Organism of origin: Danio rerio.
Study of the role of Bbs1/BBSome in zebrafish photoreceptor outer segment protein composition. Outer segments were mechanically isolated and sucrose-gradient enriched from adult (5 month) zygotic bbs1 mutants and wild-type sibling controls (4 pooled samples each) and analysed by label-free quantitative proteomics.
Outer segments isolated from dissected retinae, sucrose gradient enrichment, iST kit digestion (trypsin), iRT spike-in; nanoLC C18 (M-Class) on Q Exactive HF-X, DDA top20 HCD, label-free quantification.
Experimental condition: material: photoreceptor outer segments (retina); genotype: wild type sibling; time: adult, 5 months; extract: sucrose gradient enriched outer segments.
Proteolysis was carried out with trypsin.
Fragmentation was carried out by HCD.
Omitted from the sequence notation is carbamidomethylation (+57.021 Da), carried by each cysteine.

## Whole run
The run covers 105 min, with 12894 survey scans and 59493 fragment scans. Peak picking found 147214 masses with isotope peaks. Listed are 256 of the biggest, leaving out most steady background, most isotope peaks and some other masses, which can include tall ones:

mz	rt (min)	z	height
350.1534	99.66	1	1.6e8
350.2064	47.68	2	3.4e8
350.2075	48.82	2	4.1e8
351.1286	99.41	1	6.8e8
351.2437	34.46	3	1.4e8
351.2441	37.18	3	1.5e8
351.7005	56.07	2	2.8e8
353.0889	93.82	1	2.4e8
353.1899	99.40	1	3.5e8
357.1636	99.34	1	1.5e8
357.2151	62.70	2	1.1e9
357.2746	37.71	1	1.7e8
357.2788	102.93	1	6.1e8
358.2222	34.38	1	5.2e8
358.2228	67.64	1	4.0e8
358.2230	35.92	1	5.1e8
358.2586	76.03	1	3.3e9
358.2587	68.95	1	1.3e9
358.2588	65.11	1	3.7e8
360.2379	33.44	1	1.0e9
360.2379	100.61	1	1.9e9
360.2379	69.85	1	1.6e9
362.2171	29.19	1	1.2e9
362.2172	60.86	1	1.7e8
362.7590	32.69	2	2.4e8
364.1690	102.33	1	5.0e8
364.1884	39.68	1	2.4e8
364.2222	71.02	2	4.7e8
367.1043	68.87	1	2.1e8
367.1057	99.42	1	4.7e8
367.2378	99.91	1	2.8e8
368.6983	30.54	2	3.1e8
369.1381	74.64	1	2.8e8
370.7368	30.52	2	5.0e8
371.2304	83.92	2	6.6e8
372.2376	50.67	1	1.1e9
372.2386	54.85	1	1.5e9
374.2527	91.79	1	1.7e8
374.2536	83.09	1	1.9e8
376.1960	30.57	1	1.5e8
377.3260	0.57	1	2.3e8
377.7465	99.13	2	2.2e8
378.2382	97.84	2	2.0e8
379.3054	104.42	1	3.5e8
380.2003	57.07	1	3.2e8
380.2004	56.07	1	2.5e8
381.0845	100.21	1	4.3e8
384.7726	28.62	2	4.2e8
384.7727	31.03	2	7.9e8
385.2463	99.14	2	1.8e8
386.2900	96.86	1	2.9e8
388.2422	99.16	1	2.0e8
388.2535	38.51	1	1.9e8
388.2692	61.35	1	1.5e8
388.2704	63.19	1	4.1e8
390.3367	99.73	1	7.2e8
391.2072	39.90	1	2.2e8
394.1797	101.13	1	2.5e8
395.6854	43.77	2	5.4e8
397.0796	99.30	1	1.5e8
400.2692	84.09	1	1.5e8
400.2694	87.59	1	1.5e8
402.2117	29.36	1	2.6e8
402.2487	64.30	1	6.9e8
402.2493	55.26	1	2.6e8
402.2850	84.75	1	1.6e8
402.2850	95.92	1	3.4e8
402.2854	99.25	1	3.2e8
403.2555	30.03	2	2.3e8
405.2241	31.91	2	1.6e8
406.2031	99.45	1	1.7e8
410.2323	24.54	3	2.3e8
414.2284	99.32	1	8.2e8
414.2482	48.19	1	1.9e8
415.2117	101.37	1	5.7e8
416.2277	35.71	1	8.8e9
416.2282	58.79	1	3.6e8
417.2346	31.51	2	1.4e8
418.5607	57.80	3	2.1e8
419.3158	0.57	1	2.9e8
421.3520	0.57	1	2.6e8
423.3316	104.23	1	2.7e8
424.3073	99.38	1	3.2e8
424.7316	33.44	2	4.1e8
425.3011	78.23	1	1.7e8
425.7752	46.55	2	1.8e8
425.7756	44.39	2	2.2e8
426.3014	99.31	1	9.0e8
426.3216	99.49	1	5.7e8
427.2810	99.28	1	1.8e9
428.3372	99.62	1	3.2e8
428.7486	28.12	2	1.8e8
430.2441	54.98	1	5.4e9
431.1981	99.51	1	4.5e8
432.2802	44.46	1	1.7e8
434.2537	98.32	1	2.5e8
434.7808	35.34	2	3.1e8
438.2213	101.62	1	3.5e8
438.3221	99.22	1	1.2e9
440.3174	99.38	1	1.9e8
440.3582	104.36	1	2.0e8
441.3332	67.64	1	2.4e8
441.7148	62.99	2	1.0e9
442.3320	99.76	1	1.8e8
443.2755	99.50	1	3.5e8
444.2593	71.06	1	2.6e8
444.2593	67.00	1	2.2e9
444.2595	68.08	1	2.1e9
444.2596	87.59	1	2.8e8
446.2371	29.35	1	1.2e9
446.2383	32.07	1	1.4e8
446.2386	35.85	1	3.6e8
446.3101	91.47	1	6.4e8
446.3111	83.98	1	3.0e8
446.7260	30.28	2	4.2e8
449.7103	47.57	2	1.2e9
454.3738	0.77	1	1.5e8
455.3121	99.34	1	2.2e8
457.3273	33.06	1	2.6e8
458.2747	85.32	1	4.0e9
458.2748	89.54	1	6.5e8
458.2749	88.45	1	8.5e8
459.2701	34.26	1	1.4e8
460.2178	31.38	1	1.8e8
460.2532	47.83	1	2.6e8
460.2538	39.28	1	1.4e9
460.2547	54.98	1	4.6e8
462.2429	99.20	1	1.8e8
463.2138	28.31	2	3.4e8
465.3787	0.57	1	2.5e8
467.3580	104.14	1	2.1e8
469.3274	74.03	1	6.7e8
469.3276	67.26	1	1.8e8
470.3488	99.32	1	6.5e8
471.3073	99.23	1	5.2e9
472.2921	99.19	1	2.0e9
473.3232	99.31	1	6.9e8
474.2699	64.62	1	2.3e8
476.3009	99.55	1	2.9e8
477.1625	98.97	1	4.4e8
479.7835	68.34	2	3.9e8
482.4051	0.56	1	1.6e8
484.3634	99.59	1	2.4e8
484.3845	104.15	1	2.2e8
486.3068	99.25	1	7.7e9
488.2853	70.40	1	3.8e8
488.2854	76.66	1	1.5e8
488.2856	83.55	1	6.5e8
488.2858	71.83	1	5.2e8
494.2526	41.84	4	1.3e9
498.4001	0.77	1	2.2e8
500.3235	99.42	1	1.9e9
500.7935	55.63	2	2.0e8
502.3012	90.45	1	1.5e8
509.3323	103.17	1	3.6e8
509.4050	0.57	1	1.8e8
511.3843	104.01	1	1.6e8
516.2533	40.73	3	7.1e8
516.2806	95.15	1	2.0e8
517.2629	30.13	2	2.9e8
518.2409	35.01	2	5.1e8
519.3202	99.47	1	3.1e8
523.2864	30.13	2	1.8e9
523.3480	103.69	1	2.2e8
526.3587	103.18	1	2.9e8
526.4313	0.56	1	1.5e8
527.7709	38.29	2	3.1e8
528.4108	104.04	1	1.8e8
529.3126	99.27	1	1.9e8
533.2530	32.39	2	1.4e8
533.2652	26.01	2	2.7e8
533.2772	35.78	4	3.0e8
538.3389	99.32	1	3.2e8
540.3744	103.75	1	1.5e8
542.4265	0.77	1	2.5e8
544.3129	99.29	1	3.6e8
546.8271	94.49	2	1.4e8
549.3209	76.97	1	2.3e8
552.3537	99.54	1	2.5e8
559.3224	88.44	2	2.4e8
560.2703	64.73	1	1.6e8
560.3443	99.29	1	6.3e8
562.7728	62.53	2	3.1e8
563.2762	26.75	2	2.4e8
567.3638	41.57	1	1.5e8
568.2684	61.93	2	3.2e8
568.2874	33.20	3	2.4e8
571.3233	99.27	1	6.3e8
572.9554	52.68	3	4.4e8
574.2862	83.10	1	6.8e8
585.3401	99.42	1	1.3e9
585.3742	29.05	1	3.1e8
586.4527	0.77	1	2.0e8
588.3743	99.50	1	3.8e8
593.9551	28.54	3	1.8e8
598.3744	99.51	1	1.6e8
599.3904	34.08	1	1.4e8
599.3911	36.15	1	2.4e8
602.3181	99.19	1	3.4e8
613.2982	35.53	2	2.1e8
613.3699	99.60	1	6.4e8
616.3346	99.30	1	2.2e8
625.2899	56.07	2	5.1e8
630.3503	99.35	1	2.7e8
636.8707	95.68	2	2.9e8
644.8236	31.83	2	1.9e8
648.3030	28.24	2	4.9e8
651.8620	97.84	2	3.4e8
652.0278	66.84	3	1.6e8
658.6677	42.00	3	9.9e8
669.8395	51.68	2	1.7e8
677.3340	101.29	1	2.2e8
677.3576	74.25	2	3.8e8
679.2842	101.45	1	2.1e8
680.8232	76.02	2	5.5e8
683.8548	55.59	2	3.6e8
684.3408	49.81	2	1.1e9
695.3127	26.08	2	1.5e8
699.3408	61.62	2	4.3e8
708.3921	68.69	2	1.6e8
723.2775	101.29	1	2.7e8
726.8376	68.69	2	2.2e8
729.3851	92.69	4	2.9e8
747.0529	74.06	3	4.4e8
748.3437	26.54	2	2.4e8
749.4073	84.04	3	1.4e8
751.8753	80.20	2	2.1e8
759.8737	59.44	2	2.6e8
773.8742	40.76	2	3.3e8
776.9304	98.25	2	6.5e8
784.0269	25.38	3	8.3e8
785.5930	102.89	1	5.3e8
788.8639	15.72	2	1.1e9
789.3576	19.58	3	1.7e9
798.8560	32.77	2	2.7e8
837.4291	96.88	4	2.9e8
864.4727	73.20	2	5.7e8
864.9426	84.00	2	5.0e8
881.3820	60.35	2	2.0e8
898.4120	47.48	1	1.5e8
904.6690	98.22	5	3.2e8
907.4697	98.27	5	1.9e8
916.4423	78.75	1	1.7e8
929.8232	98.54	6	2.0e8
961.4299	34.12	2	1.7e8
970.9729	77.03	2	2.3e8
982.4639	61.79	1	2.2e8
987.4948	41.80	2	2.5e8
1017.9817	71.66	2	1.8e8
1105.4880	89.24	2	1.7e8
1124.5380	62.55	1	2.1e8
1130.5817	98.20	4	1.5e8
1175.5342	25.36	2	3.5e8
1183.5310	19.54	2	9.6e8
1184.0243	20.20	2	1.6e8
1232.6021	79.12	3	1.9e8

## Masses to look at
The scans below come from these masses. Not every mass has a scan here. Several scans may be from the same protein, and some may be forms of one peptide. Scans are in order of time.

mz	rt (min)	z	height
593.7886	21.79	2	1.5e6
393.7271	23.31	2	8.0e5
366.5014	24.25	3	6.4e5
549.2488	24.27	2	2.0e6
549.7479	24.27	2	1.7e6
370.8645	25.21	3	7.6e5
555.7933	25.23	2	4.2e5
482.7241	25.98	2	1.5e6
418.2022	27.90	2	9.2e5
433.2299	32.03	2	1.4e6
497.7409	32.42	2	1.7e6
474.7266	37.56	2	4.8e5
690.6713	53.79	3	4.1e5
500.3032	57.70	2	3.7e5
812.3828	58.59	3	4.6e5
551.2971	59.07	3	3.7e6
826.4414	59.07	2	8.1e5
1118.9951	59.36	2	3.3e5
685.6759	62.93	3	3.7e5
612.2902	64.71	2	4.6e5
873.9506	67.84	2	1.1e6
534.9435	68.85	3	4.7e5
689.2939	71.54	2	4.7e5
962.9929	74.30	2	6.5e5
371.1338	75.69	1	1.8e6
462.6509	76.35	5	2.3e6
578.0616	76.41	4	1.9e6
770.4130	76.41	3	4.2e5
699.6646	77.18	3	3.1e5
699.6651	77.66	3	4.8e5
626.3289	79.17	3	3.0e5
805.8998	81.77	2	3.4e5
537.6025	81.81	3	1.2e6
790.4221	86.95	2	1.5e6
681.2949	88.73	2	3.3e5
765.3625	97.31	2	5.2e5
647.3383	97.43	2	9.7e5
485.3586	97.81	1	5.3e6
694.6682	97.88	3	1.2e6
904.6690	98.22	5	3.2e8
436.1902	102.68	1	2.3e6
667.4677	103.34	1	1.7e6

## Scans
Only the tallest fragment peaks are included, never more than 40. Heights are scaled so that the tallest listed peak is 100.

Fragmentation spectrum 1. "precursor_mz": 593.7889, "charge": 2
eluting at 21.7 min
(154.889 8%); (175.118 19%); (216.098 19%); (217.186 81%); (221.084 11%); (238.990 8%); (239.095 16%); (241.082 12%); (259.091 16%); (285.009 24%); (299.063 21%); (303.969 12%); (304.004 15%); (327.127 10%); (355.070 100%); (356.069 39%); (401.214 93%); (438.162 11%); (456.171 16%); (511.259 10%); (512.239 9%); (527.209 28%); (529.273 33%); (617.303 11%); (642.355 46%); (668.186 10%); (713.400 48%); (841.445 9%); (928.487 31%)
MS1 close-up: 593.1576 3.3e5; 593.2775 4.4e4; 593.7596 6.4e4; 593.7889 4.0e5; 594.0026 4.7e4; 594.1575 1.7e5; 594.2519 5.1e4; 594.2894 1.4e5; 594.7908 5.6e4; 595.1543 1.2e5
Hits:
1) EESQALQPER (prob. 99%)
Assigned peaks:
m/z 401.21: y3
m/z 713.40: y6
m/z 642.36: y5
m/z 529.27: y4
m/z 928.49: y8
m/z 527.21: b5-H2O
m/z 216.10: int. SQ
m/z 175.12: y1
m/z 456.17: b4-H2O
m/z 259.09: b2
m/z 241.08: b2-H2O
m/z 511.26: y4-H2O
m/z 841.45: y7
m/z 512.24: y4-NH3

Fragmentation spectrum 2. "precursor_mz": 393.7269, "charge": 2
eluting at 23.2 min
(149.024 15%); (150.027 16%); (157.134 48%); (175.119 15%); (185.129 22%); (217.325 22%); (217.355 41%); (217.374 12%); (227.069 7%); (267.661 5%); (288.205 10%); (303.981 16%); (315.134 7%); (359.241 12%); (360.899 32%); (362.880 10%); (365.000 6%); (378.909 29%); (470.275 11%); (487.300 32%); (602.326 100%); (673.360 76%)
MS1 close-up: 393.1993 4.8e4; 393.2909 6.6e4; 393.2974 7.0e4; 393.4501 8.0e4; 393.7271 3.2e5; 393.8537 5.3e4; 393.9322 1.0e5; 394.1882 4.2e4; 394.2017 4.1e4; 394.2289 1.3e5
Hits:
1) LADQAIR (prob. 99%)
Assigned peaks:
m/z 602.33: y5
m/z 673.36: y6
m/z 157.13: a2
m/z 487.30: y4
m/z 185.13: b2
m/z 175.12: y1
m/z 359.24: y3
m/z 470.28: y4-NH3
m/z 288.21: y2

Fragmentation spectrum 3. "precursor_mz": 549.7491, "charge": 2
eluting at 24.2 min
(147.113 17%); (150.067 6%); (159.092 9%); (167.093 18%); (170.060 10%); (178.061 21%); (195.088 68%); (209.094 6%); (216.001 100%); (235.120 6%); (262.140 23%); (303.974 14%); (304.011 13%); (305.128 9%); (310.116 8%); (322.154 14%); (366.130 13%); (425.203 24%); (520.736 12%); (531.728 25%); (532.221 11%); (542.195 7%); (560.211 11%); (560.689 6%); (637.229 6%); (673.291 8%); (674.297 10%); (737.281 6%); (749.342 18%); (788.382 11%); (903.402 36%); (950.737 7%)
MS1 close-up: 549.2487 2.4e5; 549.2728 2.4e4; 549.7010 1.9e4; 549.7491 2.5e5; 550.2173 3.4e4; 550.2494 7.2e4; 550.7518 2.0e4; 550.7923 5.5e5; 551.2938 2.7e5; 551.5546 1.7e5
Hits:
1) GHDSYIYDK isolated at M+1 (prob. 99%)
Assigned peaks:
m/z 195.09: b2
m/z 903.40: y7
m/z 425.20: y3
m/z 262.14: y2
m/z 167.09: a2
m/z 147.11: y1
m/z 366.13: int. DSY
m/z 520.74: y8++
m/z 788.38: y6
m/z 560.21: b5
m/z 674.30: b6 isotope
m/z 673.29: b6
m/z 310.12: b3
m/z 542.20: b5-H2O

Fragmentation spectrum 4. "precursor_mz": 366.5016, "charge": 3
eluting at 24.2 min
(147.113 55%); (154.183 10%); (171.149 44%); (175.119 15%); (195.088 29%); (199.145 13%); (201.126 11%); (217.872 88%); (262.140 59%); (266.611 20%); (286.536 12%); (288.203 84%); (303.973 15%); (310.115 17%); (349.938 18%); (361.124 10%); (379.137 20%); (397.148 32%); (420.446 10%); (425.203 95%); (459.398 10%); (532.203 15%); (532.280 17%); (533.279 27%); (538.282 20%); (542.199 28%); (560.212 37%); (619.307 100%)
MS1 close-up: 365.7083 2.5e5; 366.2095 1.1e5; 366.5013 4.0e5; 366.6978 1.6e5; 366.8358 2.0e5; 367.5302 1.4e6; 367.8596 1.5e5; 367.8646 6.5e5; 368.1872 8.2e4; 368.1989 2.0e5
Hits:
1) GHDSYIYDK (prob. 99%)
Assigned peaks:
m/z 425.20: y3
m/z 262.14: y2
m/z 147.11: y1
m/z 560.21: b5
m/z 397.15: b4
m/z 195.09: b2
m/z 542.20: b5-H2O
m/z 379.14: b4-H2O
m/z 310.12: b3

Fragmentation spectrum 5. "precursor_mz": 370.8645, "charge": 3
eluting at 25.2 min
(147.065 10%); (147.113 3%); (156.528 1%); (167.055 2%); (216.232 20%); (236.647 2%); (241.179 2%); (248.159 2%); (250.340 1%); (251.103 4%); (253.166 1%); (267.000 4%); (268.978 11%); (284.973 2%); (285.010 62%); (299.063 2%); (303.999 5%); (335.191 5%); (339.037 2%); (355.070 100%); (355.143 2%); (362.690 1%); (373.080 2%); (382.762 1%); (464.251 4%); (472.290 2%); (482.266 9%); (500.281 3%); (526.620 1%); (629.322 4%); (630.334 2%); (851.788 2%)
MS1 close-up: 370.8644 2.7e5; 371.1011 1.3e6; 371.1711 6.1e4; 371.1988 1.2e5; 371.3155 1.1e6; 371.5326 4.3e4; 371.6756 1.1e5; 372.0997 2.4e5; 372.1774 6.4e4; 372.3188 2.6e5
Hits:
1) LRETEFSTK (prob. 90%)
Assigned peaks:
m/z 482.27: y4
m/z 335.19: y3
m/z 629.32: b5
m/z 464.25: y4-H2O
m/z 500.28: b4
m/z 147.11: y1
m/z 248.16: y2
m/z 253.17: b2-NH3

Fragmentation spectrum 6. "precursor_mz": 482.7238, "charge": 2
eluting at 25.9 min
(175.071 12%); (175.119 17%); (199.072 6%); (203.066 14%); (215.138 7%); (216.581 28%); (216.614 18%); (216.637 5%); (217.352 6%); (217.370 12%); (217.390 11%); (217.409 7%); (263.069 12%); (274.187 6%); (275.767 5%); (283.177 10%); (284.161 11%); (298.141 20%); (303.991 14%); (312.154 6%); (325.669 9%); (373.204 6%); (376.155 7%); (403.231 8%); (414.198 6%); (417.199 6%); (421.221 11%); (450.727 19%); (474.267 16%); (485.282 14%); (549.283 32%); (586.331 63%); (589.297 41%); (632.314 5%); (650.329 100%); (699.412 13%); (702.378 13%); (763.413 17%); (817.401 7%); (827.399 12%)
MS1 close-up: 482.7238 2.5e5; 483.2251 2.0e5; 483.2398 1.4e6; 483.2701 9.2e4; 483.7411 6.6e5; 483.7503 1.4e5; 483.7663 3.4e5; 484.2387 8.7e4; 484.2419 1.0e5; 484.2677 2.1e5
Hits:
1) M[Oxidation]DIDAVER (prob. 99%)
Assigned peaks:
m/z 589.30: y5
m/z 450.73: prec-CH4SO++
m/z 175.12: y1
m/z 474.27: y4
m/z 702.38: y6
m/z 263.07: b2
m/z 403.23: y3
m/z 376.16: b3
m/z 817.40: y7
m/z 199.07: b2-CH4SO
m/z 312.15: b3-CH4SO
Another precursor seems to contribute: DSITQM[Oxidation]VR (2+, m/z 483.24): b2 203.07, y2 274.19, b4 417.20, y3 421.22, y4 549.28, y5 650.33, y6 763.41

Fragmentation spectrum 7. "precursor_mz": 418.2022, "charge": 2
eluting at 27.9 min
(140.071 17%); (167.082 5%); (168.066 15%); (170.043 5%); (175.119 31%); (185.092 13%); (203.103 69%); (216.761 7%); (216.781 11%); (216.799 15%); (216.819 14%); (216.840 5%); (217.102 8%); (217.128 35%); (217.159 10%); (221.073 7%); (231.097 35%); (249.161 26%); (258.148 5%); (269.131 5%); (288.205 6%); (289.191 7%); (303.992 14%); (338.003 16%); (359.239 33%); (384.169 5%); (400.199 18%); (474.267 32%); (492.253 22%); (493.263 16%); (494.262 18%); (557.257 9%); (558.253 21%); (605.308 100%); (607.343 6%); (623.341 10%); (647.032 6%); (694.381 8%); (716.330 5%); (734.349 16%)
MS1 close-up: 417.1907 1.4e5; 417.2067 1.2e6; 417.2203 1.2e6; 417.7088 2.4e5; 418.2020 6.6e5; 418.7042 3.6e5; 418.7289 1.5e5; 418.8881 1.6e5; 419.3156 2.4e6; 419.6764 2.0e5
Hits:
1) TEMDAIR (prob. 99%)
Assigned peaks:
m/z 605.31: y5
m/z 203.10: a2
m/z 231.10: b2
m/z 359.24: y3
m/z 474.27: y4
m/z 175.12: y1
m/z 734.35: y6
m/z 288.21: y2

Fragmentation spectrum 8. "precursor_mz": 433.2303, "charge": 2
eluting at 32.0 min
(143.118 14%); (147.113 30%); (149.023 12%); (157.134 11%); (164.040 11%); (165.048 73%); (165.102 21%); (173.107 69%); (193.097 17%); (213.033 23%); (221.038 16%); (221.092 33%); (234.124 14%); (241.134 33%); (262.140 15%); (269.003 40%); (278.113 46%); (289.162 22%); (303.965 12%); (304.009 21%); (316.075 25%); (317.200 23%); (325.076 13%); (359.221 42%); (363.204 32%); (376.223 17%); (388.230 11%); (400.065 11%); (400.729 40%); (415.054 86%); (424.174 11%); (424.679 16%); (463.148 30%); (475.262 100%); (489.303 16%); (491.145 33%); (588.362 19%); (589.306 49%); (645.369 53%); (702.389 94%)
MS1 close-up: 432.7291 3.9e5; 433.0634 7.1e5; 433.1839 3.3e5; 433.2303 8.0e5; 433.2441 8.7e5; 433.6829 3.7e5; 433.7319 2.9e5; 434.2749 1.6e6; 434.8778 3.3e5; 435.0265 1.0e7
Hits:
1) YGGISVGGR (prob. 99%)
Assigned peaks:
m/z 475.26: y5
m/z 702.39: y8
m/z 645.37: y7
m/z 278.11: b3
m/z 221.09: b2
m/z 289.16: y3
m/z 193.10: a2
m/z 388.23: y4

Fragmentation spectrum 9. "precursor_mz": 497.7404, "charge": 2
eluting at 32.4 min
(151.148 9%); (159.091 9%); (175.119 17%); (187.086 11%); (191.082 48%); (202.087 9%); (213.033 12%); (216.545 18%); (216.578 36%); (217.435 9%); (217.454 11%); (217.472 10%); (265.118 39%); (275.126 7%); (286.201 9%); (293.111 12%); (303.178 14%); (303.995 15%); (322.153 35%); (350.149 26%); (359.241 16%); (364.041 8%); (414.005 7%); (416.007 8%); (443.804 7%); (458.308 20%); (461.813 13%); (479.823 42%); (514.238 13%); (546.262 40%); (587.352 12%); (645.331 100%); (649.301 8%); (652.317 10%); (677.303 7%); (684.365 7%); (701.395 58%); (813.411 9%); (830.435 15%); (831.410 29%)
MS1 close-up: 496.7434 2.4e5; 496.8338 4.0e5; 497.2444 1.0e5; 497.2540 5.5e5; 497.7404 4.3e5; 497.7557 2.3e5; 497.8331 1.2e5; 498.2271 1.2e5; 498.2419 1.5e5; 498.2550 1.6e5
Hits:
1) YWVNEQR (prob. 99%)
Assigned peaks:
m/z 645.33: y5
m/z 546.26: y4
m/z 265.12: y4-NH3++
m/z 322.15: a2
m/z 831.41: y6
m/z 350.15: b2
m/z 175.12: y1
m/z 303.18: y2
m/z 159.09: immonium W

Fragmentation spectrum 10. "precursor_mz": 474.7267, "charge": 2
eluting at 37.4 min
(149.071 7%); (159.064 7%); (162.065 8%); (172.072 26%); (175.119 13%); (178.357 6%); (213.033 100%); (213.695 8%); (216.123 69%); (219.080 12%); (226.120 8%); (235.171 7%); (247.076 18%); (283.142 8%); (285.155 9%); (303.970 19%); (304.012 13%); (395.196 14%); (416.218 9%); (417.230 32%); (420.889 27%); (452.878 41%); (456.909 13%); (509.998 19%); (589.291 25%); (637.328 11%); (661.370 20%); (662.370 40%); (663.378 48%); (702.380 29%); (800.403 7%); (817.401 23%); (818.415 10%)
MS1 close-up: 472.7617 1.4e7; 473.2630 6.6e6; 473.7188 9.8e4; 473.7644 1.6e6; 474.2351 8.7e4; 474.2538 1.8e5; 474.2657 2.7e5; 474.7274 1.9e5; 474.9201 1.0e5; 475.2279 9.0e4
Relative to scan 6, the neutral mass is about 15.99 Da lighter. The peaks in common include scan 6's y1, y5, y6 and y7. Moved by the same mass: scan 6's b2 to 247.08.
Hits:
1) MDIDAVER (prob. 95%)
Assigned peaks:
m/z 702.38: y6
m/z 589.29: y5
m/z 817.40: y7
m/z 247.08: b2
m/z 175.12: y1
m/z 219.08: a2

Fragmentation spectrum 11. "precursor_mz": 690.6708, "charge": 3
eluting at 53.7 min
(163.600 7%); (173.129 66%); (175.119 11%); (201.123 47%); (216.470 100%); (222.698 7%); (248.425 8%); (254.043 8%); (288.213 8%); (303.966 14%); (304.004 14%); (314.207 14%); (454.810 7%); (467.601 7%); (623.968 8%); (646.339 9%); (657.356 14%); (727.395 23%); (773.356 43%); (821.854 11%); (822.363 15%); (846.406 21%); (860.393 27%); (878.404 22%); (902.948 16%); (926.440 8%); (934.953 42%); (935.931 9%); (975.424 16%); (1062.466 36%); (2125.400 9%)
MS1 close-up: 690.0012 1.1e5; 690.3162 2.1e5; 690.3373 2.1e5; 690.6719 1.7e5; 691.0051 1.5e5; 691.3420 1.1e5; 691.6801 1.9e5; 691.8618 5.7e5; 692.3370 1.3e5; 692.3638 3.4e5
Hits:
1) TVILSTHHM[Oxidation]DEADLLSDR isolated at M+1 (prob. 60%)
Assigned peaks:
m/z 173.13: a2
m/z 201.12: b2
m/z 934.95: y16++
m/z 878.40: y15++
m/z 846.41: y15-CH4SO++
m/z 902.95: y16-CH4SO++
m/z 822.36: y14++ isotope
m/z 314.21: b3
m/z 175.12: y1
m/z 821.85: y14++

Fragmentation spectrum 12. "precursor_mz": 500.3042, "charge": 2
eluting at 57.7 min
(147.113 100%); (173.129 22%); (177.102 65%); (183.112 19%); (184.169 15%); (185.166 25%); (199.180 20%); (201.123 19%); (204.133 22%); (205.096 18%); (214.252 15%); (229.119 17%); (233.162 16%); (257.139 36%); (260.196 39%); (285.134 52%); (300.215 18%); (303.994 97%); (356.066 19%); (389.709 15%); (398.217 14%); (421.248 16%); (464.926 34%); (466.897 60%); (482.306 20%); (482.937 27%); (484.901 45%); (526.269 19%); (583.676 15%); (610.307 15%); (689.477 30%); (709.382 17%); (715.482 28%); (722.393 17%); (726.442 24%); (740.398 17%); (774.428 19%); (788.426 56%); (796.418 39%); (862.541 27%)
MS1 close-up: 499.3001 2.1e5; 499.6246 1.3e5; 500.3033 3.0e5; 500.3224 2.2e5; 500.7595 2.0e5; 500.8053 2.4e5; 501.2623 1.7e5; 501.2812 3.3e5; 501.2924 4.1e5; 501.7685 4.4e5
Hits:
1) HFIQTLLK (prob. 99%)
Assigned peaks:
m/z 147.11: y1
m/z 285.13: b2
m/z 260.20: y2
m/z 257.14: a2
m/z 715.48: y6
m/z 862.54: y7
m/z 526.27: b4
m/z 722.39: b6-H2O
m/z 740.40: b6
m/z 610.31: b5-NH3
m/z 398.22: b3

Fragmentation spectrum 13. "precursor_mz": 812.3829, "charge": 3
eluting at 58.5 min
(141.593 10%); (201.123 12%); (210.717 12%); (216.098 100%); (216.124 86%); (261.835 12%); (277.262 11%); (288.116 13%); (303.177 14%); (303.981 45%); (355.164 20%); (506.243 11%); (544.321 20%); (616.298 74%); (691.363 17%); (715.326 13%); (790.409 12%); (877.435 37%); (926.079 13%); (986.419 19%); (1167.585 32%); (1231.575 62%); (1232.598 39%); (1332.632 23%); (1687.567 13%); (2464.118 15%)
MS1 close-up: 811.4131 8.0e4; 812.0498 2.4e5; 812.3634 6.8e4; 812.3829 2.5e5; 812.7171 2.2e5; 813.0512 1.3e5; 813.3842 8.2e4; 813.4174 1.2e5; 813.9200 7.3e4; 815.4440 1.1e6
Hits:
1) VTADGEAANSSVTPEQWM[Oxidation]LQQR isolated at M+1 (prob. 90%)
Assigned peaks:
m/z 216.12: y3++
m/z 616.30: y9++
m/z 1231.58: y9
m/z 877.44: y6
m/z 1167.59: y9-CH4SO
m/z 1332.63: y10
m/z 544.32: y4
m/z 355.16: int. PEQ
m/z 986.42: b11-NH3
m/z 691.36: y5
m/z 303.18: y2
m/z 715.33: b8
m/z 201.12: b2

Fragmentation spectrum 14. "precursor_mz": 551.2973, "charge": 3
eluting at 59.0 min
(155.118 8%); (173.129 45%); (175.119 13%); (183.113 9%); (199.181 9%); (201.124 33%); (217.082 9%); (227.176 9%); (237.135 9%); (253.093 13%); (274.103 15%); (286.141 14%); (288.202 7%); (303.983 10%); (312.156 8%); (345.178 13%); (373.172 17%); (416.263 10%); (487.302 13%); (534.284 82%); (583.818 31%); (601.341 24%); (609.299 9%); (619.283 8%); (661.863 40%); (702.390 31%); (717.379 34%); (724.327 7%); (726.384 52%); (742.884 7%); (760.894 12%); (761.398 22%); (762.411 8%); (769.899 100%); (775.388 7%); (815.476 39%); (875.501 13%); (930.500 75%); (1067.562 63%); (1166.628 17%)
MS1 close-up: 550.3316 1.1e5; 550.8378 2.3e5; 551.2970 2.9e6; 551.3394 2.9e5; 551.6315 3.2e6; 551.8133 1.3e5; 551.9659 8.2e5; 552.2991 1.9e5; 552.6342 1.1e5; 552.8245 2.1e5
Hits:
1) LSEGVVHDLTNAQIR (prob. 99%)
Assigned peaks:
m/z 769.90: y14++
m/z 534.28: y9++
m/z 930.50: y8
m/z 1067.56: y9
m/z 726.38: y13++
m/z 173.13: a2
m/z 661.86: y12++
m/z 815.48: y7
m/z 717.38: y13-H2O++
m/z 201.12: b2
m/z 702.39: y6
m/z 583.82: y10++
m/z 601.34: y5
m/z 373.17: int. SEGV
m/z 1166.63: y10
m/z 274.10: int. SEG
m/z 286.14: int. EGV
m/z 253.09: int. HD
m/z 175.12: y1
m/z 487.30: y4
m/z 760.89: y14-H2O++
m/z 416.26: y3
m/z 217.08: int. SE
m/z 237.14: int. VH
m/z 183.11: b2-H2O
m/z 312.16: b3-H2O
m/z 288.20: y2

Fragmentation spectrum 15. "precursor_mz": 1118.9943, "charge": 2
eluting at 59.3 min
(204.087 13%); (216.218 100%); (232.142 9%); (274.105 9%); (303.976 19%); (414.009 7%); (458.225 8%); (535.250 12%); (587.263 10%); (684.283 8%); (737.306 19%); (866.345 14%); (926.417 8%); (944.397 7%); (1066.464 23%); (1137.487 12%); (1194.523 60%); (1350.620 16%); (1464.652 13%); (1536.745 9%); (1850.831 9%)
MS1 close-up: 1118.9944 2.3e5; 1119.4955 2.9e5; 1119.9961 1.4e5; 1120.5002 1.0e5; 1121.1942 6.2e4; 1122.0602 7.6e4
Hits:
1) DTGLAEDANGVGASLESDSSEGR (prob. 99%)
Assigned peaks:
m/z 1194.52: y12
m/z 1066.46: y10
m/z 737.31: y7
m/z 1350.62: y14
m/z 866.35: y8
m/z 1464.65: y15
m/z 535.25: y5
m/z 1137.49: y11
m/z 587.26: b6
m/z 232.14: y2
m/z 274.11: b3
m/z 1850.83: y19
m/z 684.28: b7-H2O
m/z 458.23: b5
m/z 944.40: b10

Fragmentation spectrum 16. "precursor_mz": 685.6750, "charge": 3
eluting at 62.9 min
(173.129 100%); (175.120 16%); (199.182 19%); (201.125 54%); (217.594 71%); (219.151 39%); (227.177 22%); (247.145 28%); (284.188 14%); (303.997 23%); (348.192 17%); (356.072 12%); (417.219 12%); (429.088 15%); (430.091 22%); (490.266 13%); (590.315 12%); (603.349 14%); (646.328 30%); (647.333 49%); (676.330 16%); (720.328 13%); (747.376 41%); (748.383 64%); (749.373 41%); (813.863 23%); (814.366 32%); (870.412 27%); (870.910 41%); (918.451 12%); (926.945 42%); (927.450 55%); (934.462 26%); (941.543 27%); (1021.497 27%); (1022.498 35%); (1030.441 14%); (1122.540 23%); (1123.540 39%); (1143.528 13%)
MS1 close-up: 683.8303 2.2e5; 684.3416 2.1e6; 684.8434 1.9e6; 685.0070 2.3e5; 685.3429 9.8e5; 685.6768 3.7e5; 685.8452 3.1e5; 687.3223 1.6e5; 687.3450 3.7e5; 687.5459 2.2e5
Hits:
1) TVILSTHHMDEADLLSDR isolated at M+2 (prob. 90%)
Assigned peaks:
m/z 173.13: a2
m/z 927.45: y16++ isotope
m/z 201.13: b2
m/z 926.95: y16++
m/z 870.91: y15++ isotope
m/z 814.37: y14++ isotope
m/z 870.41: y15++
m/z 813.86: y14++
m/z 175.12: y1
m/z 603.35: y5
m/z 490.27: y4
m/z 918.45: y8

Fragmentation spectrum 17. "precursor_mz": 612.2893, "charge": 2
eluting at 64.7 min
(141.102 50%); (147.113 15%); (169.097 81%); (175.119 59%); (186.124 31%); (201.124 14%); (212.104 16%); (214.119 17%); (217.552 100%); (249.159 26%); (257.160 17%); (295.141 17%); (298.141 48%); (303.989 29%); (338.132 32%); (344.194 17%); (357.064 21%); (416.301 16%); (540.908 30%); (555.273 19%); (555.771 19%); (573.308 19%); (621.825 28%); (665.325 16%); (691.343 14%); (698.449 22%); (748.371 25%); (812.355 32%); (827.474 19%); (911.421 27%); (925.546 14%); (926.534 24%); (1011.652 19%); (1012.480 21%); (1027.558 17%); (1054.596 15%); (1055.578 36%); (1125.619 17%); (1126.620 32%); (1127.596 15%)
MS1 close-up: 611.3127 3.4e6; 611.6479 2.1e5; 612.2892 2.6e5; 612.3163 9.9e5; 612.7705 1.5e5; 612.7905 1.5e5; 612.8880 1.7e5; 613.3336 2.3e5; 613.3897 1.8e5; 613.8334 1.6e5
Hits:
1) NPTVM[Oxidation]DFLDR (prob. 99%)
Assigned peaks:
m/z 175.12: y1
m/z 812.36: y6
m/z 911.42: y7
m/z 1012.48: y8
m/z 555.77: y9++ isotope
m/z 555.27: y9++
m/z 295.14: b3-H2O
m/z 665.33: y5
m/z 212.10: b2

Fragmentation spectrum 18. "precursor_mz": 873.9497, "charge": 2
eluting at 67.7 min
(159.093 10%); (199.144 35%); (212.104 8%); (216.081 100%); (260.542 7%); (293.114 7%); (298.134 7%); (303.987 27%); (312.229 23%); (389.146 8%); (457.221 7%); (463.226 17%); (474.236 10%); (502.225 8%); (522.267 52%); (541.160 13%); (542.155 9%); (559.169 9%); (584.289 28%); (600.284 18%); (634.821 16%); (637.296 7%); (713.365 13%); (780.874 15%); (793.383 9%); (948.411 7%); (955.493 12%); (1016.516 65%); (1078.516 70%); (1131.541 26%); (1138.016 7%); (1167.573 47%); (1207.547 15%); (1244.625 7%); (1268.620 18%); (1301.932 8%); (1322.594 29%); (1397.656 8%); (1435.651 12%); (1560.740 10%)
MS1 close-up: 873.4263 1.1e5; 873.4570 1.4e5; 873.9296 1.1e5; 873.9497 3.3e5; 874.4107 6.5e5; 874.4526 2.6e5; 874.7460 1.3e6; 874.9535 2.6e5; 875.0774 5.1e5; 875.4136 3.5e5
Hits:
1) VVILDEPTSGVDPYSR (prob. 99%)
Assigned peaks:
m/z 1078.52: y10
m/z 522.27: y4
m/z 199.14: b2
m/z 1322.59: y12
m/z 312.23: b3
m/z 1207.55: y11
m/z 793.38: y7
m/z 637.30: y5

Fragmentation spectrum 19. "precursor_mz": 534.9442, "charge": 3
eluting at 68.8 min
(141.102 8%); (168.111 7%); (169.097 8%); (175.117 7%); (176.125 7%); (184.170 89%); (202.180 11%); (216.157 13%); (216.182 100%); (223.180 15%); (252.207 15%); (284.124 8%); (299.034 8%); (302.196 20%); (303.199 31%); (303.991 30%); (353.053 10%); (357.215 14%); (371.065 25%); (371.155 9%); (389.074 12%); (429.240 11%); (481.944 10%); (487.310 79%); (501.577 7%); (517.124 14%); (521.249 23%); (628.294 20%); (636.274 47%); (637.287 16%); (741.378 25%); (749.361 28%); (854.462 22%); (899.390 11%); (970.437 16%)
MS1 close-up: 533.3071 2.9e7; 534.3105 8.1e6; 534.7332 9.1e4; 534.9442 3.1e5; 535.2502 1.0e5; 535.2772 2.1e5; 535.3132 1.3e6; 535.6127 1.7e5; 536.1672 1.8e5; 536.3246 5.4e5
Hits:
1) KEPTGDILLDMTNR (prob. 90%)
Assigned peaks:
m/z 636.27: y5
m/z 749.36: y6
m/z 741.38: b7
m/z 521.25: y4
m/z 854.46: b8
m/z 628.29: b6
m/z 371.16: int. PTGD
m/z 169.10: b3-H2O++
m/z 175.12: y1

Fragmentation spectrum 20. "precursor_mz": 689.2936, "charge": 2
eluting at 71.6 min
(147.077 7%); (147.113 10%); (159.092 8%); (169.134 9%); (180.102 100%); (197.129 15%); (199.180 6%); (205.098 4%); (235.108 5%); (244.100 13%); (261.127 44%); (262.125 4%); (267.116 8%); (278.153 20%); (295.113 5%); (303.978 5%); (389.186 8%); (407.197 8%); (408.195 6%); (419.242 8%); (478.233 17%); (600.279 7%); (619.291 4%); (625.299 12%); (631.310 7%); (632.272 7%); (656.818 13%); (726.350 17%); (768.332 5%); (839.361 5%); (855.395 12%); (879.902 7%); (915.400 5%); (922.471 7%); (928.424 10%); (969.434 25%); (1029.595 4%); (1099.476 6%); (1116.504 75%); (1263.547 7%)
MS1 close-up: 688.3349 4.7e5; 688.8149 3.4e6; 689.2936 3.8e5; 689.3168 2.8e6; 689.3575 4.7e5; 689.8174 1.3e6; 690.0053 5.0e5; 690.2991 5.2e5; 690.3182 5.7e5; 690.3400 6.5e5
Hits:
1) FGEEFSM[Oxidation]DPFR (prob. 90%)
Assigned peaks:
m/z 419.24: y3
m/z 768.33: y6
m/z 915.40: y7
m/z 205.10: b2
Another precursor seems to contribute: IM[Oxidation]FNETFAEMK (2+, m/z 688.82): y1 147.11, b2 261.13, y2 278.15, y3 407.20, b3 408.20, y4 478.23, y5 625.30, y6 726.35, y7 855.40, y8 969.43, b9 1099.48, y9 1116.50, y10 1263.55

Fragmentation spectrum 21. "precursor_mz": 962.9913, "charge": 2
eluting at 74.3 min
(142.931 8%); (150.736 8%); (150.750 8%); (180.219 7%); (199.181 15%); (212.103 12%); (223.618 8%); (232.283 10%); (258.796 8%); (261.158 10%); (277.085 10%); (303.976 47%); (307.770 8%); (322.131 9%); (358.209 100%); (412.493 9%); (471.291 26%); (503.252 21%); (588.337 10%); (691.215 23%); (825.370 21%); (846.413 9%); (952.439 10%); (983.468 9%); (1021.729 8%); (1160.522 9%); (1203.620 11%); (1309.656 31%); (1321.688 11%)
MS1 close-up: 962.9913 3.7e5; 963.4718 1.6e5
Hits:
1) LIEM[Oxidation]IGQEM[Oxidation]TYLLPNK (prob. 90%)
Assigned peaks:
m/z 358.21: y3
m/z 1309.66: y11
m/z 471.29: y4
m/z 503.25: b4
m/z 199.18: a2
m/z 212.10: int. PN
m/z 261.16: y2
m/z 277.09: int. EM[Oxidation]
m/z 1160.52: b10-H2O

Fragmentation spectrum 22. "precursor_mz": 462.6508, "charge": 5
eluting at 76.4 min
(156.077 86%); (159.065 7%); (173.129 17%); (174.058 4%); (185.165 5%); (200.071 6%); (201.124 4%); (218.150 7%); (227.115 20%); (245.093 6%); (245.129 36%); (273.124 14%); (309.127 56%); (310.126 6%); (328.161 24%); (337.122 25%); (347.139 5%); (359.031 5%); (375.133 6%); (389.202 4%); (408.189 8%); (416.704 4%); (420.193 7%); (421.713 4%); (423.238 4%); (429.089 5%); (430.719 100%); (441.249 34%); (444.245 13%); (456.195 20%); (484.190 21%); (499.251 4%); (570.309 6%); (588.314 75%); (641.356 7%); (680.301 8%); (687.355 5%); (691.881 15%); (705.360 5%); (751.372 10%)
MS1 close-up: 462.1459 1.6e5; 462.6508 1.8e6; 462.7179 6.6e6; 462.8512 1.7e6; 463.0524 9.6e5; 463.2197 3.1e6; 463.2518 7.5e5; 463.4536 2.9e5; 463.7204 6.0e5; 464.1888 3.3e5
Hits:
1) VLDGNVESITTLIHHHVPEAK (prob. 90%)
Assigned peaks:
m/z 691.88: y12++
m/z 444.25: y4
m/z 218.15: y2
m/z 641.36: y11++
m/z 185.17: a2
m/z 499.25: b5
m/z 201.12: y2-NH3

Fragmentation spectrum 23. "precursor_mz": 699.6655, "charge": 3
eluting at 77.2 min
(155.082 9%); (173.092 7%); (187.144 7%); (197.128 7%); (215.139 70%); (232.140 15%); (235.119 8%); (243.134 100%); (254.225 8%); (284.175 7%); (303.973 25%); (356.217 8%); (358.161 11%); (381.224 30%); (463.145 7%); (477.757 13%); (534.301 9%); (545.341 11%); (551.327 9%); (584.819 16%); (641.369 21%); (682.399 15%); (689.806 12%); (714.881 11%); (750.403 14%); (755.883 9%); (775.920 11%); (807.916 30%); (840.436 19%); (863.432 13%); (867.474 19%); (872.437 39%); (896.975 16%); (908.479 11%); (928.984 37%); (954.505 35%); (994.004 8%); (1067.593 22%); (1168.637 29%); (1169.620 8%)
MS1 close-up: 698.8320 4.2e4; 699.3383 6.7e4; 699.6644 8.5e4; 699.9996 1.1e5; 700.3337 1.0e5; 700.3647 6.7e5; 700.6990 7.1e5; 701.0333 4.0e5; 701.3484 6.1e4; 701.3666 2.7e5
Hits:
1) EAEQEVENM[Oxidation]LEDLGLPHK (prob. 90%)
Assigned peaks:
m/z 381.22: y3
m/z 908.48: y8
m/z 551.33: y5
m/z 755.88: y13++
m/z 534.30: y5-NH3
m/z 284.18: y2
m/z 173.09: a2
Another precursor seems to contribute: IEIEDAM[Oxidation]LTLSGQHSIIGR (3+, m/z 700.36): y2 232.14, b2 243.13, b3 356.22, y5 545.34, y6 682.40, y8 867.47, y9 954.51, y10 1067.59, y11 1168.64

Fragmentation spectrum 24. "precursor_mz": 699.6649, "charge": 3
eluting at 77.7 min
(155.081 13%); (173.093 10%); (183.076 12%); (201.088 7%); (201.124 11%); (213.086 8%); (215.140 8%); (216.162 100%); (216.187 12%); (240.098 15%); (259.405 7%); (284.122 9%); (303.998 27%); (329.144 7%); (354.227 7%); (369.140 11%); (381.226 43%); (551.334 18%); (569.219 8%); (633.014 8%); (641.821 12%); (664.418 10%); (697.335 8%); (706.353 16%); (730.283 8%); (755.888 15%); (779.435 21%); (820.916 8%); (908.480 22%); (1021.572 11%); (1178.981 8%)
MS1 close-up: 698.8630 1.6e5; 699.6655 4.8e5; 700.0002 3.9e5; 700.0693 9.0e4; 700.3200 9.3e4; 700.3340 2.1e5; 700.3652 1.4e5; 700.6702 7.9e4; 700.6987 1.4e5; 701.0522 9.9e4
The same precursor as scan 23. Shared peaks include scan 23's y3, y5, y8 and y13++.
Hits:
1) EAEQEVENM[Oxidation]LEDLGLPHK (prob. 99%)
Assigned peaks:
m/z 381.23: y3
m/z 908.48: y8
m/z 779.44: y7
m/z 551.33: y5
m/z 706.35: y12++
m/z 755.89: y13++
m/z 183.08: b2-H2O
m/z 641.82: y11++
m/z 1021.57: y9
m/z 173.09: a2
m/z 664.42: y6
m/z 697.34: y12-H2O++
m/z 569.22: b5-H2O
m/z 201.09: b2

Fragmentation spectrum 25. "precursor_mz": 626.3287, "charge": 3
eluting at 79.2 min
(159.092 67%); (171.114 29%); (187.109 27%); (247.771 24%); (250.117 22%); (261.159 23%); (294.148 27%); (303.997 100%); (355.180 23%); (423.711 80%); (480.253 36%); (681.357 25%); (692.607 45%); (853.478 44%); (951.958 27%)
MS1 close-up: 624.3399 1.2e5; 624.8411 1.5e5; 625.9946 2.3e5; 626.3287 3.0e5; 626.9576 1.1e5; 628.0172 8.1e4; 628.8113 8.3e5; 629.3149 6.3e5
Hits:
1) HLTVEEHILFYSLM[Oxidation]K isolated at M+1 (prob. 60%)
Assigned peaks:
m/z 423.71: b7++
m/z 853.48: y7-CH4SO
m/z 480.25: b8++
m/z 294.15: y2
m/z 355.18: b6++

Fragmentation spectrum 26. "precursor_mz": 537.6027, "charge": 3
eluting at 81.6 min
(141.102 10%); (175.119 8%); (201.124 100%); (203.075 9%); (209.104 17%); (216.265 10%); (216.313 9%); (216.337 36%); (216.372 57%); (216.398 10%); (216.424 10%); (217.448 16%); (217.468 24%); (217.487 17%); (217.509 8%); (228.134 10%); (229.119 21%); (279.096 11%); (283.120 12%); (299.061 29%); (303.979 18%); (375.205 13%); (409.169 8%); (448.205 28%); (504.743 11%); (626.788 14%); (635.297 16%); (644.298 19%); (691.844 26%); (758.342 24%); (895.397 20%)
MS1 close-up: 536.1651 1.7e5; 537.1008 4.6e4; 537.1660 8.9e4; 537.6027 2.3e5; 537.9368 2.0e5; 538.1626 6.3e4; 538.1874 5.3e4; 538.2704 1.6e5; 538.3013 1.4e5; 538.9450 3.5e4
Hits:
1) DILNFLHNGPEGER (prob. 99%)
Assigned peaks:
m/z 201.12: a2
m/z 448.21: y8++
m/z 691.84: y12++
m/z 758.34: y7
m/z 229.12: b2
m/z 895.40: y8
m/z 644.30: y6
m/z 635.30: y11++
m/z 626.79: y11-NH3++
m/z 375.21: int. LNF
m/z 504.74: y9++
m/z 228.13: int. LN
m/z 175.12: y1

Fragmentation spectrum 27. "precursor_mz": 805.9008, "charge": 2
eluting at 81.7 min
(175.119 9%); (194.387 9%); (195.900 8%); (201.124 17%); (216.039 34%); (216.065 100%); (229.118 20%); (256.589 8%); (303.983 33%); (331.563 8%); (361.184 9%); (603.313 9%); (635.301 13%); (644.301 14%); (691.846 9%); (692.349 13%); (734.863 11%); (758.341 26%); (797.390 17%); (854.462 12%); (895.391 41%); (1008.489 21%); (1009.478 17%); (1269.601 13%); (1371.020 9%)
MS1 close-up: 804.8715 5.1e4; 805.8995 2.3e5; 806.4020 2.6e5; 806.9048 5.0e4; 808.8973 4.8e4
The same neutral mass as scan 26, at another charge and at about the same time. Recurring here: scan 26's b2, y1, y6, y7, y8, y11++ and y12++.
Hits:
1) DILNFLHNGPEGER (prob. 99%)
Assigned peaks:
m/z 895.39: y8
m/z 758.34: y7
m/z 1008.49: y9
m/z 229.12: b2
m/z 201.12: a2
m/z 797.39: prec-NH3++
m/z 644.30: y6
m/z 692.35: y12++ isotope
m/z 1269.60: y11
m/z 635.30: y11++
m/z 361.18: y3
m/z 691.85: y12++
m/z 175.12: y1
m/z 603.31: b5

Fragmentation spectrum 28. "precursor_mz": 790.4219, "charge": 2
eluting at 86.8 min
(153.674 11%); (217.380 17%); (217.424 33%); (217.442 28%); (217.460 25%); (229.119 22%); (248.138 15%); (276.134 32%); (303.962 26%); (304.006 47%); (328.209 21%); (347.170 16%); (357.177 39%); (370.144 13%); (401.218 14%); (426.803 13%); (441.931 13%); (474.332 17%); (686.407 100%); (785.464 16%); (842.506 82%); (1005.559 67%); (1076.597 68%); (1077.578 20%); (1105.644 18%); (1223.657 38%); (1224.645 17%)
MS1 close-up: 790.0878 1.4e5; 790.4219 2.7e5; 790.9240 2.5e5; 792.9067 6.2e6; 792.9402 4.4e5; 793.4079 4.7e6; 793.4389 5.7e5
Hits:
1) VEQFAYGVPDLTLK (prob. 99%)
Assigned peaks:
m/z 686.41: y6
m/z 842.51: y8
m/z 1076.60: y10
m/z 1005.56: y9
m/z 357.18: b3
m/z 1223.66: y11
m/z 276.13: int. QF
m/z 229.12: b2
m/z 474.33: y4
m/z 347.17: int. QFA
m/z 785.46: y7
m/z 248.14: int. QF-CO

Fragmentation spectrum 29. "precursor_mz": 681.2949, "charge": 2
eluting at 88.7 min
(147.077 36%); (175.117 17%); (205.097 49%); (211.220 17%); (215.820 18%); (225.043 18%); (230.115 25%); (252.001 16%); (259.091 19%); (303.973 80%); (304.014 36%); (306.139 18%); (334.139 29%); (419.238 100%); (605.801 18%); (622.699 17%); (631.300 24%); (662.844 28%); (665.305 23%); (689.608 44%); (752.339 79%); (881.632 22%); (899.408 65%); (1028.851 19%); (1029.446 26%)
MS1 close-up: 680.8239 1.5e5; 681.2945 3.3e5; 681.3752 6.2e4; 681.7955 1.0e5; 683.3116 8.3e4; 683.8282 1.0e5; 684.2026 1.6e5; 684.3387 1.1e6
Compared with scan 20, this peptide measures about 16.00 Da lighter. Shared peaks include scan 20's b2 and y3. Moved by the same mass: that scan's y6 to 752.34, y7 to 899.41.
Hits:
1) FGEEFSMDPFR (prob. 99%)
Assigned peaks:
m/z 419.24: y3
m/z 752.34: y6
m/z 899.41: y7
m/z 205.10: b2
m/z 334.14: b3
m/z 665.31: y5
m/z 259.09: int. EE
m/z 306.14: a3
m/z 175.12: y1

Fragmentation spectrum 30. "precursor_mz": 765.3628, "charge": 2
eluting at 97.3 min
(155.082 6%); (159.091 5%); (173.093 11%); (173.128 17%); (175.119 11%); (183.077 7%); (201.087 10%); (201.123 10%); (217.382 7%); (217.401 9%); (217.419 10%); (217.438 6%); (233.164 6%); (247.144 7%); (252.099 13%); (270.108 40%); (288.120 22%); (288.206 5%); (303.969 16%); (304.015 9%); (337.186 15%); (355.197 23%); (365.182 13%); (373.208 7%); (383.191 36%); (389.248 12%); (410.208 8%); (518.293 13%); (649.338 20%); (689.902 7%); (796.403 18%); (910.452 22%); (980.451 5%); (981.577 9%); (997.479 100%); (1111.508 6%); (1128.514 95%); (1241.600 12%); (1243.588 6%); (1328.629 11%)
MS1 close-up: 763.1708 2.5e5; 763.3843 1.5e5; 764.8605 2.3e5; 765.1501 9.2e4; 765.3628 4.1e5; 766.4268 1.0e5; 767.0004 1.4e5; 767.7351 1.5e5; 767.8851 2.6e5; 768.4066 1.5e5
Hits:
1) EASIMSNFMETLR isolated at M+1 (prob. 99%)
Assigned peaks:
m/z 997.48: y8
m/z 1128.51: y9
m/z 270.11: b3-H2O
m/z 383.19: b4-H2O
m/z 288.12: b3
m/z 910.45: y7
m/z 649.34: y5
m/z 796.40: y6
m/z 173.13: int. SI-CO
m/z 518.29: y4
m/z 1241.60: y10
m/z 389.25: y3
m/z 1328.63: y11
m/z 175.12: y1
m/z 173.09: a2
m/z 201.09: b2
m/z 201.12: int. SI
m/z 183.08: b2-H2O
m/z 1111.51: y9-NH3
m/z 288.21: y2
m/z 980.45: y8-NH3

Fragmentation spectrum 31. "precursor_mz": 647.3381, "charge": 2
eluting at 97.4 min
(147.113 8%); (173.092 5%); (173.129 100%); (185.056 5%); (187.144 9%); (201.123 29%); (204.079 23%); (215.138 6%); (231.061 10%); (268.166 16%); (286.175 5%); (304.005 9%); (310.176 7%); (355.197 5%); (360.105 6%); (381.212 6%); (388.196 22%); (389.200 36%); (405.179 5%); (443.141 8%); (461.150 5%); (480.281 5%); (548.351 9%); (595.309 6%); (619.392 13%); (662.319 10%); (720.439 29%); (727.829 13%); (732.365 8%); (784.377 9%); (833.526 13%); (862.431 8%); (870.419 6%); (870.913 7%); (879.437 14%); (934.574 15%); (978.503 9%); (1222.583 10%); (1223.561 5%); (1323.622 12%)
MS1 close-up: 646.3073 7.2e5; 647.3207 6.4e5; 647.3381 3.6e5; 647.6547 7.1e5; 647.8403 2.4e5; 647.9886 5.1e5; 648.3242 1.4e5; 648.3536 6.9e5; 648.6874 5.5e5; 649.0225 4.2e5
Hits:
1) DDETLTAFLLR (prob. 99%)
Assigned peaks:
m/z 720.44: y6
m/z 268.17: int. LTA-H2O
m/z 934.57: y8
m/z 833.53: y7
m/z 619.39: y5
m/z 231.06: b2
m/z 548.35: y4
m/z 443.14: b4-H2O
m/z 360.11: b3
m/z 286.18: int. LTA
m/z 461.15: b4

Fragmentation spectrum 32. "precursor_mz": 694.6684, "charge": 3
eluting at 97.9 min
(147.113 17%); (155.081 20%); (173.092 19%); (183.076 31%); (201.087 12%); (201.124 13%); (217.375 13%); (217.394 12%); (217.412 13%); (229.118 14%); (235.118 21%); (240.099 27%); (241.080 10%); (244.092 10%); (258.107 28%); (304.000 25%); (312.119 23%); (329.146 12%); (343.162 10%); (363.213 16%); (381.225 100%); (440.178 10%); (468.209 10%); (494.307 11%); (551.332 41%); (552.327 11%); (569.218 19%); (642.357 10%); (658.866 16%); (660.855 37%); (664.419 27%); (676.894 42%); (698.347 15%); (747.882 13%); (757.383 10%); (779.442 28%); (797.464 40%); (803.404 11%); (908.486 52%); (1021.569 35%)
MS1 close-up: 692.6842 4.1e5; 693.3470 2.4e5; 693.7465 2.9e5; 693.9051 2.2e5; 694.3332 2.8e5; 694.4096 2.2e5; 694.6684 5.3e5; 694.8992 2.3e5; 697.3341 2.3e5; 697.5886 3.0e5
Hits:
1) EAEQEVENMLEDLGLPHK isolated at M+1 (prob. 99%)
Assigned peaks:
m/z 381.23: y3
m/z 908.49: y8
m/z 551.33: y5
m/z 1021.57: y9
m/z 183.08: b2-H2O
m/z 779.44: y7
m/z 258.11: int. EQ
m/z 240.10: int. EQ-H2O
m/z 664.42: y6
m/z 312.12: b3-H2O
m/z 235.12: int. PH
m/z 569.22: b5-H2O
m/z 173.09: a2
m/z 147.11: y1
m/z 363.21: y3-H2O
m/z 698.35: y12++
m/z 229.12: int. EV
m/z 747.88: y13++
m/z 201.12: int. EV-CO
m/z 201.09: b2
m/z 329.15: int. AEQ
m/z 803.40: y14-H2O++
m/z 494.31: y4
m/z 244.09: int. EN
m/z 343.16: int. VEN
m/z 440.18: b4-H2O

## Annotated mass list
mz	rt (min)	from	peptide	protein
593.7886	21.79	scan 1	EESQALQPER	abca4b
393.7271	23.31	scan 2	LADQAIR	abca4b
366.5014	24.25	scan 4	GHDSYIYDK	abca4b
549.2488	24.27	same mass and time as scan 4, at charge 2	GHDSYIYDK	abca4b
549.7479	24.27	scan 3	GHDSYIYDK isolated at M+1	abca4b
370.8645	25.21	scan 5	LRETEFSTK	abca4b
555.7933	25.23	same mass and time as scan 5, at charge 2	LRETEFSTK	abca4b
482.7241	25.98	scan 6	M[Oxidation]DIDAVER	abca4b
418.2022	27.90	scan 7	TEMDAIR	abca4b
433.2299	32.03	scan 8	YGGISVGGR	abca4b
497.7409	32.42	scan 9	YWVNEQR	abca4b
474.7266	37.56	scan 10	MDIDAVER	abca4b
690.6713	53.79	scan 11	TVILSTHHM[Oxidation]DEADLLSDR isolated at M+1 (uncertain)	abca4b, if the peptide is right
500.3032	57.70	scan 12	HFIQTLLK	abca4b
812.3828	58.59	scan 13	VTADGEAANSSVTPEQWM[Oxidation]LQQR isolated at M+1	abca4b
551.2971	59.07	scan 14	LSEGVVHDLTNAQIR	abca4b
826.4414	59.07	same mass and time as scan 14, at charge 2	LSEGVVHDLTNAQIR	abca4b
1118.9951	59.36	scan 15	DTGLAEDANGVGASLESDSSEGR	abca4b
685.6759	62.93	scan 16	TVILSTHHMDEADLLSDR isolated at M+2	abca4b
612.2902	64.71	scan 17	NPTVM[Oxidation]DFLDR	abca4b
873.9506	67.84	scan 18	VVILDEPTSGVDPYSR	abca4b
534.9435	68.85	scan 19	KEPTGDILLDMTNR	abca4b
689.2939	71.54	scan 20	FGEEFSM[Oxidation]DPFR	abca4b
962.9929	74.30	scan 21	LIEM[Oxidation]IGQEM[Oxidation]TYLLPNK	abca4b
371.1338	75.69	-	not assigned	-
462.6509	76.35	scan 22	VLDGNVESITTLIHHHVPEAK	abca4b
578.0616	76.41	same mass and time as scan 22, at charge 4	VLDGNVESITTLIHHHVPEAK	abca4b
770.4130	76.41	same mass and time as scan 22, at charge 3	VLDGNVESITTLIHHHVPEAK	abca4b
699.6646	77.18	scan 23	EAEQEVENM[Oxidation]LEDLGLPHK	abca4b
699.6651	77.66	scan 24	EAEQEVENM[Oxidation]LEDLGLPHK	abca4b
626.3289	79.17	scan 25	HLTVEEHILFYSLM[Oxidation]K isolated at M+1 (uncertain)	abca4b, if the peptide is right
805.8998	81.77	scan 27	DILNFLHNGPEGER	abca4b
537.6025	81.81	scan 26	DILNFLHNGPEGER	abca4b
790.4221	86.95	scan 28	VEQFAYGVPDLTLK	abca4b
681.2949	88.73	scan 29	FGEEFSMDPFR	abca4b
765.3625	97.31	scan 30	EASIMSNFMETLR isolated at M+1	abca4b
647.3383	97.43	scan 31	DDETLTAFLLR	abca4b
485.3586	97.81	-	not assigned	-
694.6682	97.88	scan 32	EAEQEVENMLEDLGLPHK isolated at M+1	abca4b
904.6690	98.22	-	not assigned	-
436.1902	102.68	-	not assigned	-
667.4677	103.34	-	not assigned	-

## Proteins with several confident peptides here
- Scans 1, 2, 3, 4, 5, 6, 7, 8, 9, 10, 12, 13, 14, 15, 16, 17, 18, 19, 20, 21, 22, 23, 24, 26, 27, 28, 29, 30, 31 and 32: 24 peptides of P-type phospholipid transporter (abca4b, F1R045). These scans cover residues 128-140, 159-169, 173-201, 356-364, 457-466, 468-490, 505-511, 573-580, 1047-1053, 1088-1105, 1133-1148, 1163-1180, 1242-1288, 1328-1349, 1358-1380, 1469-1476, 1557-1570, 1592-1607 and 1903-1913 of its 2327 residues. Scans 11 and 25 may belong here too.